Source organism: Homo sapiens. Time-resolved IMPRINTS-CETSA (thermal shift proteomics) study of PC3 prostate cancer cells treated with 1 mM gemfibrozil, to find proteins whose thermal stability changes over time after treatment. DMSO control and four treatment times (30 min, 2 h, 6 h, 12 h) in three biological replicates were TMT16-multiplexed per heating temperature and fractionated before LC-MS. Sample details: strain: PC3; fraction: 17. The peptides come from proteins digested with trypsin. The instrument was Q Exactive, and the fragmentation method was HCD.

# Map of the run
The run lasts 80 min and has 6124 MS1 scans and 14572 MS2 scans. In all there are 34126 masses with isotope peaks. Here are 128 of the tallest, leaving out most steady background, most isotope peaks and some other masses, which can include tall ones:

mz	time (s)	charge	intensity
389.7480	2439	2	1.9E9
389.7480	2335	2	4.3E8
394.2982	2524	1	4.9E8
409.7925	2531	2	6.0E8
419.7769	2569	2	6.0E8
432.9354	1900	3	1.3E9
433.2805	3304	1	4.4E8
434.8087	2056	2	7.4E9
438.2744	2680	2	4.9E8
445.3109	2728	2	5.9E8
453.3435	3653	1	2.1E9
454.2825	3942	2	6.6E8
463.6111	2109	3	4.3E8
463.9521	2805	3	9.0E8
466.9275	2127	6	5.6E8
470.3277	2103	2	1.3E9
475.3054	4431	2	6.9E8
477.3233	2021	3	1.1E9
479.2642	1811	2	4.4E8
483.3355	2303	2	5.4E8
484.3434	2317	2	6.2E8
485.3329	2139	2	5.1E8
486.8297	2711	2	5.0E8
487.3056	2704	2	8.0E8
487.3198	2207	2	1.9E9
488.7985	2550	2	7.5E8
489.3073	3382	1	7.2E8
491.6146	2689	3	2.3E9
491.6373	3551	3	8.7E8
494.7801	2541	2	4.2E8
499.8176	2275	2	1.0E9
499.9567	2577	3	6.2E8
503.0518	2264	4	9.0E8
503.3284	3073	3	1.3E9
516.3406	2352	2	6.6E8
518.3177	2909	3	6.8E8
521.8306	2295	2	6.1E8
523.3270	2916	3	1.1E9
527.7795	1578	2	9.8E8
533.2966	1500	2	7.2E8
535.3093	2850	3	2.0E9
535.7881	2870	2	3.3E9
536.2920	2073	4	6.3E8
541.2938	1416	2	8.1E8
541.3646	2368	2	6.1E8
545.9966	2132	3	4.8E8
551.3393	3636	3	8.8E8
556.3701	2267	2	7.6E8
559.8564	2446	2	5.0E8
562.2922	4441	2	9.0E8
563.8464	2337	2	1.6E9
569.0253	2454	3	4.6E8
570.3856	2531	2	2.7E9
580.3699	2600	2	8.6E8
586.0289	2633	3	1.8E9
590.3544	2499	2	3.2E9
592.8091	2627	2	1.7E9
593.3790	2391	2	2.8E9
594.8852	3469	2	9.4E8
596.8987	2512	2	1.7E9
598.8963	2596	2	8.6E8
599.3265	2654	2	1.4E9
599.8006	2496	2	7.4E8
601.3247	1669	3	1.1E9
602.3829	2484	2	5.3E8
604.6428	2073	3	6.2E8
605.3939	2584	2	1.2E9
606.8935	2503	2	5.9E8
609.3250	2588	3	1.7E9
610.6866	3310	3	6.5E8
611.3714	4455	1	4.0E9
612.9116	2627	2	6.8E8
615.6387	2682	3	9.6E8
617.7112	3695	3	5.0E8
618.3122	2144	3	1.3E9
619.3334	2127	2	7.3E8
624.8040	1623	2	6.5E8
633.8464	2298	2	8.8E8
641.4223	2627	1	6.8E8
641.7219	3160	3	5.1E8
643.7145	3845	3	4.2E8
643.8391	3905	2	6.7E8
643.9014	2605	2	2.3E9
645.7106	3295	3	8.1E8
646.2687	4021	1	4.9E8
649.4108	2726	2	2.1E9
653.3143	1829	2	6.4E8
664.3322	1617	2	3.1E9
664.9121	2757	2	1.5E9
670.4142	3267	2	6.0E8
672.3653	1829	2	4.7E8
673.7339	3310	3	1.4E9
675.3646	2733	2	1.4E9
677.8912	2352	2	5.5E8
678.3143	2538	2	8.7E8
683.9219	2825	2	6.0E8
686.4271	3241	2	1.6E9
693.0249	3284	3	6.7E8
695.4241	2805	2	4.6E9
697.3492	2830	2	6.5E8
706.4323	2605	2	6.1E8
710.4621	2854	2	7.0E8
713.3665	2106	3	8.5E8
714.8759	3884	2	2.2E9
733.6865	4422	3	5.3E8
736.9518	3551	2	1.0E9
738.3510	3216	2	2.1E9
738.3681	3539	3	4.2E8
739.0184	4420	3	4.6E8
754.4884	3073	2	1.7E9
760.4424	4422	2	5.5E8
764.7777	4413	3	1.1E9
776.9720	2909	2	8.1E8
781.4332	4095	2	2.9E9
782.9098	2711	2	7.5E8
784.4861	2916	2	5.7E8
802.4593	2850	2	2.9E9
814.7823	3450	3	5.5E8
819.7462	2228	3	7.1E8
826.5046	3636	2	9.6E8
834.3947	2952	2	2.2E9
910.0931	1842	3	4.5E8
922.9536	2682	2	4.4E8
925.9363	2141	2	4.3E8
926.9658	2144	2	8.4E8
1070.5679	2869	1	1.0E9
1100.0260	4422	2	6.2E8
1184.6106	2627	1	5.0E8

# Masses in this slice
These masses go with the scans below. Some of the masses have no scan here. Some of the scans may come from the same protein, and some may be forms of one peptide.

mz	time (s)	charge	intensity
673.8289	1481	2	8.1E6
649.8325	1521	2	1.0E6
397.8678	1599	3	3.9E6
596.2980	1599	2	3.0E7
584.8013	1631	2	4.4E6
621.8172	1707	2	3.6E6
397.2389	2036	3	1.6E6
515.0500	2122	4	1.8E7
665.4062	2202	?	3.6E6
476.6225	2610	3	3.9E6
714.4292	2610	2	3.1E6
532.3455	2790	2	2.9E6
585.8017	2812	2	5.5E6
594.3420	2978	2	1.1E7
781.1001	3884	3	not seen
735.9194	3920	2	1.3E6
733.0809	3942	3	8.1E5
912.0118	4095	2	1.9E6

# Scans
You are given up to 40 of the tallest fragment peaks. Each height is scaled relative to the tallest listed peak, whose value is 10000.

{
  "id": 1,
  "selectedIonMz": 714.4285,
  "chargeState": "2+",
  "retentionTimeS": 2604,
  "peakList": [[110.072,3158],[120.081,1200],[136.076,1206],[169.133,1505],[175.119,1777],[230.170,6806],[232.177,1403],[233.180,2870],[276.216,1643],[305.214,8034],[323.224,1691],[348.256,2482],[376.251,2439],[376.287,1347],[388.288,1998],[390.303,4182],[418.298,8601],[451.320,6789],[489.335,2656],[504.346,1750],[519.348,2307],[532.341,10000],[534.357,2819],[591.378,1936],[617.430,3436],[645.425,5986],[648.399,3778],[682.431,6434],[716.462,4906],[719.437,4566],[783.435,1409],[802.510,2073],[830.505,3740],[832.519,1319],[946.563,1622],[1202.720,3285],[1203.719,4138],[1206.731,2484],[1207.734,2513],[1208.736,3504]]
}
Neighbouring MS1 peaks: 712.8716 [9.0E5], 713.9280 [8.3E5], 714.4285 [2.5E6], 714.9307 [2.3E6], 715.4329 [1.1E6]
Possible sequences:
* [TMTpro]-LNIANM[Oxidation]K[TMTpro], probability 99%
Ions assigned:
305.214  whole tag
390.303  a1
418.298  b1
451.320  y1
504.346  a2
532.341  b2
534.357  y2-CH4SO
617.430  a3
645.425  b3
648.399  y3-CH4SO
682.431  precursor-CH4SO²⁺
716.462  b4
719.437  y4-CH4SO
783.435  y4
802.510  a5
830.505  b5
832.519  y5-CH4SO
946.563  y6-CH4SO

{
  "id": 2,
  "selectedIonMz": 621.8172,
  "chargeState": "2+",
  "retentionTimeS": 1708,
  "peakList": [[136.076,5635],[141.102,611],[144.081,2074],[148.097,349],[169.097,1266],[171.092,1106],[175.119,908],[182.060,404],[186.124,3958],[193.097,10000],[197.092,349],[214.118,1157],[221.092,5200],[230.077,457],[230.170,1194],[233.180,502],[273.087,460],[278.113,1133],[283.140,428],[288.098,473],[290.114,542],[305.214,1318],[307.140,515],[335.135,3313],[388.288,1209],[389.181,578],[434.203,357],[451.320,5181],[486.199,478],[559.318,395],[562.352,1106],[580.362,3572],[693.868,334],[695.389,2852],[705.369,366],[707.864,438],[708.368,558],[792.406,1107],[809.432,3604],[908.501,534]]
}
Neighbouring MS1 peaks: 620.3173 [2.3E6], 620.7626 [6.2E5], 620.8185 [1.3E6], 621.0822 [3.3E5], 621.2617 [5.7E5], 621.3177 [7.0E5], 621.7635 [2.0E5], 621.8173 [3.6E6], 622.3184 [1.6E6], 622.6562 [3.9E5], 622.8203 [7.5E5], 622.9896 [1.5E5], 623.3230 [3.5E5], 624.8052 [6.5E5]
Possible sequences:
* GYNVNDEK[TMTpro], probability 99%
Ions assigned:
136.076  Y immonium
186.124  internal NV-CO
193.097  a2
214.118  internal NV
221.092  b2
230.077  internal ND
278.113  internal YN
305.214  whole tag
307.140  a3
335.135  b3
434.203  b4
451.320  y1
562.352  y2-H2O
580.362  y2
695.389  y3
792.406  y4-NH3
809.432  y4
908.501  y5

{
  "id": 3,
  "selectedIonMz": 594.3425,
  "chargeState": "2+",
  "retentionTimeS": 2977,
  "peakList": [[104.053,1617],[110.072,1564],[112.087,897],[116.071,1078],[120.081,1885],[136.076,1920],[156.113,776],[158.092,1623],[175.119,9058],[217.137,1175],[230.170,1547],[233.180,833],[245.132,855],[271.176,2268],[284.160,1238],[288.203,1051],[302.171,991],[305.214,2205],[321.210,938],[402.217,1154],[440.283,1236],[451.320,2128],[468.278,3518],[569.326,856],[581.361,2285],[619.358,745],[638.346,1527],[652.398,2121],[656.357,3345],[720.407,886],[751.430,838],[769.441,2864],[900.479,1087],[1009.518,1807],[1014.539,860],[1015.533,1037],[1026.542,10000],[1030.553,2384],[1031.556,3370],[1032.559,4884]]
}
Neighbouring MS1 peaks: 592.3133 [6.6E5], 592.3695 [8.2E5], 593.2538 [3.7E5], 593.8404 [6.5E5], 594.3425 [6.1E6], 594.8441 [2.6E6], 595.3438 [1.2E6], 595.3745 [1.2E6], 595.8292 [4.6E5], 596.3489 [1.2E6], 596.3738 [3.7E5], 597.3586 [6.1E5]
Possible sequences:
* [TMTpro]-YTSLMLR, probability 99%
Ions assigned:
104.053  M immonium
112.087  R-NH3 immonium
136.076  Y immonium
158.092  y1-NH3
175.119  y1
217.137  internal LM-CO
245.132  internal LM
271.176  y2-NH3
284.160  internal TSL-H2O
288.203  y2
302.171  internal TSL
305.214  whole tag
402.217  y3-NH3
440.283  a1
468.278  b1
569.326  b2
619.358  y5
638.346  b3-H2O
656.357  b3
720.407  y6
751.430  b4-H2O
769.441  b4
900.479  b5

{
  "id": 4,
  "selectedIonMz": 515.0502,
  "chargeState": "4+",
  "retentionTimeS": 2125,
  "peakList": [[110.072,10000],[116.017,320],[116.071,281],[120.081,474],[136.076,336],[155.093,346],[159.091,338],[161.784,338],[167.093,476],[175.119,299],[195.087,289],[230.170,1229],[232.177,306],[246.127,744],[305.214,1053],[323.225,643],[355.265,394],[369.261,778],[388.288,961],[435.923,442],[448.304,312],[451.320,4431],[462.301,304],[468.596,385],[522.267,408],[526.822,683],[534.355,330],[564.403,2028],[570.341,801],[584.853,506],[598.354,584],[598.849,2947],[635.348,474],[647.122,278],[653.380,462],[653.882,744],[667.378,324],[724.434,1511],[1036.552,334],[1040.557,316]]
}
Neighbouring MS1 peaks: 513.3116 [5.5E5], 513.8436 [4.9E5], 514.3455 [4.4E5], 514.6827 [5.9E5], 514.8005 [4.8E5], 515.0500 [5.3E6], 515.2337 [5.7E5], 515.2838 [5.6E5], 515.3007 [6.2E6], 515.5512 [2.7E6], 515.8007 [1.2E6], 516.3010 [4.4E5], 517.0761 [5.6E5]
Possible sequences:
* [TMTpro]-K[TMTpro]WESGHC[Carbamidomethyl]LK[TMTpro], probability 99%
Ions assigned:
110.072  H immonium
159.091  W immonium
167.093  internal GH-CO
195.087  internal GH
305.214  whole tag
369.261  b1²⁺
451.320  y1
462.301  b2²⁺
526.822  b3²⁺
564.403  y2
570.341  b4²⁺
598.849  b5²⁺
667.378  b6²⁺
724.434  y3

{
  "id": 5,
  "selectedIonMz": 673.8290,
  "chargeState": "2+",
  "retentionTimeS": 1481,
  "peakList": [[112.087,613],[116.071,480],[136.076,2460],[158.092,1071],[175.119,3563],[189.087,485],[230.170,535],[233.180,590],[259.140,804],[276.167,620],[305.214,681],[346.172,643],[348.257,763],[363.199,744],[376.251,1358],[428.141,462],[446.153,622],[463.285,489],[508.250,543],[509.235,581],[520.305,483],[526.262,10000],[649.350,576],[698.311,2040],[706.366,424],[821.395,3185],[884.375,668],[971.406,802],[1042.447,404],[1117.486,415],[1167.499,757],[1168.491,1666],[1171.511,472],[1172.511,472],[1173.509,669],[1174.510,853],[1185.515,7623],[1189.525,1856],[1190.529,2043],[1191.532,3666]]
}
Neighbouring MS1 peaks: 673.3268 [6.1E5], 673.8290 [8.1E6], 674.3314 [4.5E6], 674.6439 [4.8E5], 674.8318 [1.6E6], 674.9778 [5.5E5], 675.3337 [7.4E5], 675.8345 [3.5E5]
Possible sequences:
* [TMTpro]-ASGEGDYSTR, probability 99%
Ions assigned:
112.087  R-NH3 immonium
136.076  Y immonium
158.092  y1-NH3
175.119  y1
189.087  internal ST
259.140  y2-NH3
276.167  y2
305.214  whole tag
346.172  y3-NH3
348.257  a1
363.199  y3
376.251  b1
463.285  b2
508.250  y4-H2O
509.235  y4-NH3
520.305  b3
526.262  y4
649.350  b4
698.311  y6
706.366  b5
821.395  b6
884.375  y8
971.406  y9

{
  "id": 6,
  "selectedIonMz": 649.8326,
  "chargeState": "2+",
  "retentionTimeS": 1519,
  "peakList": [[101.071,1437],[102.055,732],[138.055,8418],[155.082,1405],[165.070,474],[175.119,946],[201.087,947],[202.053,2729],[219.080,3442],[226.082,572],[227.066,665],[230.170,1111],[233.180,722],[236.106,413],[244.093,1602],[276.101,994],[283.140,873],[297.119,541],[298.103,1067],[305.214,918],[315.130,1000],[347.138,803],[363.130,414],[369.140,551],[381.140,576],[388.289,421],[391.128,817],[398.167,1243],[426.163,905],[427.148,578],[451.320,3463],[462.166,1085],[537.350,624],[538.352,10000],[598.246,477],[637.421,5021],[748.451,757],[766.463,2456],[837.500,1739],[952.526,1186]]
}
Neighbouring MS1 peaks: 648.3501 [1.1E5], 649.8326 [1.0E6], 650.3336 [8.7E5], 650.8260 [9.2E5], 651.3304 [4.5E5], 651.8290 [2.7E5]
Possible sequences:
* AM[Oxidation]QDAEVSK[TMTpro], probability 99%
Ions assigned:
101.071  Q immonium
102.055  E immonium
155.082  b2-CH4SO
201.087  internal AE
219.080  b2
244.093  internal QD
276.101  internal M[Oxidation]Q
283.140  b3-CH4SO
305.214  whole tag
315.130  internal QDA
347.138  b3
391.128  internal M[Oxidation]QD
398.167  b4-CH4SO
451.320  y1
462.166  b4
538.352  y2
598.246  b6-CH4SO
637.421  y3
748.451  y4-H2O
766.463  y4
837.500  y5
952.526  y6

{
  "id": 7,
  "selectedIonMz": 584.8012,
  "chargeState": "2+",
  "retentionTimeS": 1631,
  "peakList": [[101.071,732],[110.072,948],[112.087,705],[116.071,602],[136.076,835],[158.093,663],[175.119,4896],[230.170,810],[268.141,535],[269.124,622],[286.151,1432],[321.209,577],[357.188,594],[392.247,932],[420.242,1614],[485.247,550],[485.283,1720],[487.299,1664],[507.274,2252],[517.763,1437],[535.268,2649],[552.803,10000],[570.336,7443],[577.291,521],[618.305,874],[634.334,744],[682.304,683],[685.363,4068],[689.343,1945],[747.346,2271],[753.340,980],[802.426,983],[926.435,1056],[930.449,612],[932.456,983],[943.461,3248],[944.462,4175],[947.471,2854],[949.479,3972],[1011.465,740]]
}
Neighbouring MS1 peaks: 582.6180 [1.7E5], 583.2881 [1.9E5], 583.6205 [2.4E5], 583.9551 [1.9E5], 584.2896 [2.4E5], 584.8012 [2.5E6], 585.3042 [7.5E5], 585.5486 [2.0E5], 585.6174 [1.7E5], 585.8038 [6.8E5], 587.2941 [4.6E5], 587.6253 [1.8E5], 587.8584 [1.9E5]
Possible sequences:
* [TMTpro]-DN[Deamidated]M[Oxidation]ALQR, probability 99%
Ions assigned:
101.071  Q immonium
112.087  R-NH3 immonium
158.093  y1-NH3
175.119  y1
286.151  y2-NH3
392.247  a1
420.242  b1
487.299  y4
507.274  a2
535.268  b2
552.803  precursor-CH4SO²⁺
570.336  y5-CH4SO
618.305  b3-CH4SO
634.334  y5
682.304  b3
685.363  y6-CH4SO
689.343  b4-CH4SO
753.340  b4
802.426  b5-CH4SO

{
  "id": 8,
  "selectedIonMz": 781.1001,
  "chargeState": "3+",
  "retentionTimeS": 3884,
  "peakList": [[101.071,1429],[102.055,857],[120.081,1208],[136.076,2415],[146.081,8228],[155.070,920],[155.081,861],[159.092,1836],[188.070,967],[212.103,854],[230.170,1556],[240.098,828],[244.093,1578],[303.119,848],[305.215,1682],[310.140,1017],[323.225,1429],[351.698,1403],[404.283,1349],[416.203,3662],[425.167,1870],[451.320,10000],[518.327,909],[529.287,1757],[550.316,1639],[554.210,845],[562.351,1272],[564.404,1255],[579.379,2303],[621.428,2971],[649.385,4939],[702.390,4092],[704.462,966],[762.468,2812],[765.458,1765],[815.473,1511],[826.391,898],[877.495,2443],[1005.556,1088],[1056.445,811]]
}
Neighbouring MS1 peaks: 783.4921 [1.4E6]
Possible sequences:
* [TMTpro]-GSTVLDQQLGC[Carbamidomethyl]LWQK[TMTpro], probability 99%
Ions assigned:
101.071  Q immonium
159.092  W immonium
305.215  whole tag
451.320  y1
550.316  b3
562.351  y2-NH3
579.379  y2
649.385  b4
762.468  b5
765.458  y3
877.495  b6
1005.556  b7

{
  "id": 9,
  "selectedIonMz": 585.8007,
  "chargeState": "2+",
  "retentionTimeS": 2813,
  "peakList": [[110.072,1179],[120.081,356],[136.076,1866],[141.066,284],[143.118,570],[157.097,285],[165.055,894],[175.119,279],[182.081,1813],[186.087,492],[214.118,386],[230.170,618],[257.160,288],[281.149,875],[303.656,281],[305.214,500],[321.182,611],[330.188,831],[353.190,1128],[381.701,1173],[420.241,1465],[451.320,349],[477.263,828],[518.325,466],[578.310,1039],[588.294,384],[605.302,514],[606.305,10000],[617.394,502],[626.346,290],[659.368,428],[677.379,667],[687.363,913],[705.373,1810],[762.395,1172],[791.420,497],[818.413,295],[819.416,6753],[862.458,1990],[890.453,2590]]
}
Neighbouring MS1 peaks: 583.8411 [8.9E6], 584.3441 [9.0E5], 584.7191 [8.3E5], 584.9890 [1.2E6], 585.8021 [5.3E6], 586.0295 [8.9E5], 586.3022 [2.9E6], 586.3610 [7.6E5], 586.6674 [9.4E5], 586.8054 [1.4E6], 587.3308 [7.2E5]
Possible sequences:
* [TMTpro]-DGEVGGAVY, probability 99%
Ions assigned:
136.076  Y immonium
157.097  internal VG
182.081  y1
186.087  internal GGA
214.118  internal VGG
281.149  y2
305.214  whole tag
420.241  b1
477.263  b2
578.310  a3
588.294  b3-H2O
606.305  b3
677.379  a4
687.363  b4-H2O
705.373  b4
762.395  b5
791.420  a6
819.416  b6
862.458  a7
890.453  b7

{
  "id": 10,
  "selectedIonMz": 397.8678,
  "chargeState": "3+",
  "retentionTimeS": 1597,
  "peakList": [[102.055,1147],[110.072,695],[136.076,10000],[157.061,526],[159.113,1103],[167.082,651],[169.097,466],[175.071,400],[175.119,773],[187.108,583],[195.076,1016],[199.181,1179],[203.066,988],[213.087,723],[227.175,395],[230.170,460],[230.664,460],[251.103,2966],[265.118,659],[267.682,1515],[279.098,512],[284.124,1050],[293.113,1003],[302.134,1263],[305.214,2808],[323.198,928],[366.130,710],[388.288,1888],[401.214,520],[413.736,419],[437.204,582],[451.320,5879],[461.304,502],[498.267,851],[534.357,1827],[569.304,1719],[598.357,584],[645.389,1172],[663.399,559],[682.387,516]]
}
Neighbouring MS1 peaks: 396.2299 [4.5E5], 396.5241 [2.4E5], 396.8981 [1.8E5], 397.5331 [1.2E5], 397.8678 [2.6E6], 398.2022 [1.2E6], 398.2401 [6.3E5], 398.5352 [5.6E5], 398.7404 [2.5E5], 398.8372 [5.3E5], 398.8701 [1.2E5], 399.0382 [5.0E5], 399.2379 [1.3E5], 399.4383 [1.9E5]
Possible sequences:
* VSDYEM[Oxidation]K[TMTpro], probability 98%
Ions assigned:
102.055  E immonium
136.076  Y immonium
159.113  a2
169.097  b2-H2O
175.071  internal SD-CO
187.108  b2
203.066  internal SD
251.103  internal DY-CO
265.118  internal YE-CO
279.098  internal DY
284.124  b3-H2O
293.113  internal YE
302.134  b3
305.214  whole tag
366.130  internal SDY
451.320  y1
534.357  y2-CH4SO
598.357  y2
663.399  y3-CH4SO

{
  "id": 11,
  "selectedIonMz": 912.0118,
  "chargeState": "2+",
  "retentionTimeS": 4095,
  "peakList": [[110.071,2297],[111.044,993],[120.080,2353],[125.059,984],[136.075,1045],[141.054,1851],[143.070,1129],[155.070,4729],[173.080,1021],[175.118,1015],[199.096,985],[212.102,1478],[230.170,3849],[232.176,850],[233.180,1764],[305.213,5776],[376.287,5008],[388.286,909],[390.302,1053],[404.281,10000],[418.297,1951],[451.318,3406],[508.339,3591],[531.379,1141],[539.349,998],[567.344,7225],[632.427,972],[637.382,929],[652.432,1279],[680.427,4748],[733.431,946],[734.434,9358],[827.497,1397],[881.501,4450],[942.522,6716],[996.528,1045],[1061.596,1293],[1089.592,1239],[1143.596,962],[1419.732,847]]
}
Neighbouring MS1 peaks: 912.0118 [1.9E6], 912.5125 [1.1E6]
Possible sequences:
* [TMTpro]-VYLFDFPEGK[TMTpro], probability 99%
Ions assigned:
120.080  F immonium
136.075  Y immonium
305.213  whole tag
376.287  a1
404.281  b1
451.318  y1
508.339  y2
539.349  a2
567.344  b2
637.382  y3
652.432  a3
680.427  b3
734.434  y4
827.497  b4
881.501  y5
942.522  b5
996.528  y6
1061.596  a6
1089.592  b6
1143.596  y7
1419.732  y9

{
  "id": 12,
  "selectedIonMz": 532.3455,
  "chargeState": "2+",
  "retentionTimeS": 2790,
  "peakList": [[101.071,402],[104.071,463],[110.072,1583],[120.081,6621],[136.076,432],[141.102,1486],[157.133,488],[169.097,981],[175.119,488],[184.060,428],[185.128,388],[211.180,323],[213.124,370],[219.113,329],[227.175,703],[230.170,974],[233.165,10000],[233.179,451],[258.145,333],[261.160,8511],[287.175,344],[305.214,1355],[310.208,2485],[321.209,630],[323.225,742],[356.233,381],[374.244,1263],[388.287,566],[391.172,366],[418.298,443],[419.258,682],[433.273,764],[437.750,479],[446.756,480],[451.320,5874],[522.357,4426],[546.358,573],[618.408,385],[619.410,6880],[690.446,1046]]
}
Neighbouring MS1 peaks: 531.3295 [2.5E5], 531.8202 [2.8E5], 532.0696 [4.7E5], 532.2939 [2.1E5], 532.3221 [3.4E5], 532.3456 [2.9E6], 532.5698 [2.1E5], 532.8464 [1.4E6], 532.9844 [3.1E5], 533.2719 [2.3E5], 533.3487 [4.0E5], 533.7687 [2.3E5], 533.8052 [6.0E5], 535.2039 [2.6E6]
Possible sequences:
* FILAPAK[TMTpro], probability 98%
Ions assigned:
120.081  F immonium
141.102  internal AP-CO
157.133  internal LA-CO
169.097  internal AP
185.128  internal LA
227.175  internal IL
233.165  a2
261.160  b2
305.214  whole tag
356.233  b3-H2O
374.244  b3
451.320  y1
522.357  y2
619.410  y3
690.446  y4

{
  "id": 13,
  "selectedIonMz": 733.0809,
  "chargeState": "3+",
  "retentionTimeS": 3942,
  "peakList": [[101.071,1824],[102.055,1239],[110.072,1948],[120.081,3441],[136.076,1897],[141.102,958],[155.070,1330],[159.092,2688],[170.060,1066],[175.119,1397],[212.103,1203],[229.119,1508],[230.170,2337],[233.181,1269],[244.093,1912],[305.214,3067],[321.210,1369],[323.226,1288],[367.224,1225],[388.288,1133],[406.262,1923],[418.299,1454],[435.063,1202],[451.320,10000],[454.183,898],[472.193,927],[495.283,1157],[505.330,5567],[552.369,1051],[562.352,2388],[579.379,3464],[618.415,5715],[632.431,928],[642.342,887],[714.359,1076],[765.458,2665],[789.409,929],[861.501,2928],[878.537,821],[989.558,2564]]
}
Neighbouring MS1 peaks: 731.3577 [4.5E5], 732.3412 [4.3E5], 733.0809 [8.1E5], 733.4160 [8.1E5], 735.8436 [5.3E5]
Relative to scan 8, the neutral mass is about 144.06 Da lighter. Recurring here: that scan's y1, y2 and y3. Shifted by that mass: that scan's b3 to 406.262 (b1 here), b4 to 505.330 (b2 here), b5 to 618.415 (b3 here), b7 to 861.501 (b5 here).
Possible sequences:
* [TMTpro]-TVLDQQLGC[Carbamidomethyl]LWQK[TMTpro], probability 99%
Ions assigned:
101.071  Q immonium
159.092  W immonium
229.119  internal LD
244.093  internal DQ
305.214  whole tag
406.262  b1
451.320  y1
505.330  b2
562.352  y2-NH3
579.379  y2
618.415  b3
765.458  y3
861.501  b5
878.537  y4
989.558  b6

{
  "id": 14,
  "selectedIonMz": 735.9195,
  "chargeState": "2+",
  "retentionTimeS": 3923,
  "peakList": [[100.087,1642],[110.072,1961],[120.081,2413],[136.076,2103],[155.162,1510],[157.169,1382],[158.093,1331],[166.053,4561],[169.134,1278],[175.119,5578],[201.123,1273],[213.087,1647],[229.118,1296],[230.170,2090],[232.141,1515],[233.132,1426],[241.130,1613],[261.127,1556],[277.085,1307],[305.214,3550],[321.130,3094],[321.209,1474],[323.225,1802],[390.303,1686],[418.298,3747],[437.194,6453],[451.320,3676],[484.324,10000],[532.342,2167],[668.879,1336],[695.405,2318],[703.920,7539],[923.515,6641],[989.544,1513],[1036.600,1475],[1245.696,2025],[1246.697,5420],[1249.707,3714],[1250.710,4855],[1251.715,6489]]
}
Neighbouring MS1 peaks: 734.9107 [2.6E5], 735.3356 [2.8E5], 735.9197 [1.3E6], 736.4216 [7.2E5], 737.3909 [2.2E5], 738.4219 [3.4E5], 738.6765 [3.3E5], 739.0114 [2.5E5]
Possible sequences:
* [TMTpro]-LNYLDILM[Oxidation]R, probability 99%
Ions assigned:
136.076  Y immonium
158.093  y1-NH3
175.119  y1
305.214  whole tag
390.303  a1
418.298  b1
484.324  y4-CH4SO
532.342  b2
695.405  b3
703.920  precursor-CH4SO²⁺
923.515  b5
989.544  y8-CH4SO
1036.600  b6

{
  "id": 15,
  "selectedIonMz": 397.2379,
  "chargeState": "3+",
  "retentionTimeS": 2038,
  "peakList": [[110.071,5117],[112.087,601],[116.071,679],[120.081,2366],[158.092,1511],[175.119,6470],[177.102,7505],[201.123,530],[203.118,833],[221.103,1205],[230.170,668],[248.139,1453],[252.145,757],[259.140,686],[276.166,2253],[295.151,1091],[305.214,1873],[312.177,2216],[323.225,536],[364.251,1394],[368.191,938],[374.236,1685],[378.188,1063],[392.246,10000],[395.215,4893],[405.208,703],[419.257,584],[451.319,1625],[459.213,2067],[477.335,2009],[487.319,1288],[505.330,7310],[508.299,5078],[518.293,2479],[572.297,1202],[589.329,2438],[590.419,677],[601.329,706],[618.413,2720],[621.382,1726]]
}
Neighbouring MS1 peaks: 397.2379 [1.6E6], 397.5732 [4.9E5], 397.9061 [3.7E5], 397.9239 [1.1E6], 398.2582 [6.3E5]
Possible sequences:
* [TMTpro]-SLLIM[Oxidation]HR, probability 99%
Ions assigned:
110.071  H immonium
112.087  R-NH3 immonium
158.092  y1-NH3
175.119  y1
295.151  y2-NH3
305.214  whole tag
312.177  y2
364.251  a1
392.246  b1
395.215  y3-CH4SO
459.213  y3
477.335  a2
487.319  b2-H2O
505.330  b2
508.299  b6²⁺
572.297  y4
590.419  a3
618.413  b3
621.382  y5-CH4SO

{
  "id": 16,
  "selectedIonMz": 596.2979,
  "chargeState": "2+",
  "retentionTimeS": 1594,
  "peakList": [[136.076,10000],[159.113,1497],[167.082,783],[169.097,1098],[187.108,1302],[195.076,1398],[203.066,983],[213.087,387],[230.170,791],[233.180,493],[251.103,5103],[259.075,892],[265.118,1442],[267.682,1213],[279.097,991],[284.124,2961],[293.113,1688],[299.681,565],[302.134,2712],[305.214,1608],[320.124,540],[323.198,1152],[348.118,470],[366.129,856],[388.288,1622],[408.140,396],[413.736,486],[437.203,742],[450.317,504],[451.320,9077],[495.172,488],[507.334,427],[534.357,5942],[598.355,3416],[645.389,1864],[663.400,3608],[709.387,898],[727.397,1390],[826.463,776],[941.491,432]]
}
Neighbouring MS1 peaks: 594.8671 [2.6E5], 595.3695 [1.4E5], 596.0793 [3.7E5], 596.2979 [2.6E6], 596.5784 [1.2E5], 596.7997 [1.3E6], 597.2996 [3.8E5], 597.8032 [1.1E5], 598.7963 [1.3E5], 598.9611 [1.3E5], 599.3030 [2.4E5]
Same neutral mass as scan 10, at another charge and at about the same time. Recurring here: that scan's b2, b3, y1 and y2.
Possible sequences:
* VSDYEM[Oxidation]K[TMTpro], probability 99%
Ions assigned:
136.076  Y immonium
159.113  a2
169.097  b2-H2O
187.108  b2
203.066  internal SD
251.103  internal DY-CO
265.118  internal YE-CO
279.097  internal DY
284.124  b3-H2O
293.113  internal YE
302.134  b3
305.214  whole tag
348.118  internal SDY-H2O
366.129  internal SDY
408.140  internal DYE
451.320  y1
495.172  internal SDYE
534.357  y2-CH4SO
598.355  y2
663.400  y3-CH4SO
709.387  y3-H2O
727.397  y3
826.463  y4-CH4SO
941.491  y5-CH4SO

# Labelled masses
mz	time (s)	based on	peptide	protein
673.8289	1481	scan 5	[TMTpro]-ASGEGDYSTR	P4HA1
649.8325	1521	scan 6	AM[Oxidation]QDAEVSK[TMTpro]	HSPA9
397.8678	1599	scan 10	VSDYEM[Oxidation]K[TMTpro]	PCNA
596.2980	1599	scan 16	VSDYEM[Oxidation]K[TMTpro]	PCNA
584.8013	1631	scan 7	[TMTpro]-DN[Deamidated]M[Oxidation]ALQR	HSPA9
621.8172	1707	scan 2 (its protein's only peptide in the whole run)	GYNVNDEK[TMTpro]	BASP1 (rests on one peptide)
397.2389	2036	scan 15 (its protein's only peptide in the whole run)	[TMTpro]-SLLIM[Oxidation]HR	PPAT (rests on one peptide)
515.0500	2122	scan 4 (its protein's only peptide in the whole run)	[TMTpro]-K[TMTpro]WESGHC[Carbamidomethyl]LK[TMTpro]	TATDN1 (rests on one peptide)
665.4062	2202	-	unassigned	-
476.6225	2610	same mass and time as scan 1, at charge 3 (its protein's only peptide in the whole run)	[TMTpro]-LNIANM[Oxidation]K[TMTpro]	NECAP2 (rests on one peptide)
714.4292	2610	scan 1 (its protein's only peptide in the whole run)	[TMTpro]-LNIANM[Oxidation]K[TMTpro]	NECAP2 (rests on one peptide)
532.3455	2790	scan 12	FILAPAK[TMTpro]	P4HA1
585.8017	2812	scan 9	[TMTpro]-DGEVGGAVY	ITGA6
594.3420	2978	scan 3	[TMTpro]-YTSLMLR	WDR1
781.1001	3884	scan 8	[TMTpro]-GSTVLDQQLGC[Carbamidomethyl]LWQK[TMTpro]	WDR1
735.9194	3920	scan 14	[TMTpro]-LNYLDILM[Oxidation]R	ITGA6
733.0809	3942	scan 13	[TMTpro]-TVLDQQLGC[Carbamidomethyl]LWQK[TMTpro]	WDR1
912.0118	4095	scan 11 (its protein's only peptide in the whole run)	[TMTpro]-VYLFDFPEGK[TMTpro]	SEMA7A (rests on one peptide)

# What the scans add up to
- Scans 3, 8 and 13: 3 peptides of WD repeat-containing protein 1 (WDR1, O75083). These scans cover residues 275-289 and 390-396 of its 606 residues.
- Scans 5 and 12: 2 peptides of Prolyl 4-hydroxylase subunit alpha-1 (P4HA1, P13674). These scans cover residues 321-327 and 490-499 of its 534 residues.
- Scans 6 and 7: 2 peptides of Stress-70 protein, mitochondrial (HSPA9, P38646). These scans cover residues 301-307 and 369-377 of its 679 residues.
- Scans 9 and 14: 2 peptides of Integrin alpha-6 (ITGA6, P23229). These scans cover residues 383-391 and 1007-1015 of its 1130 residues.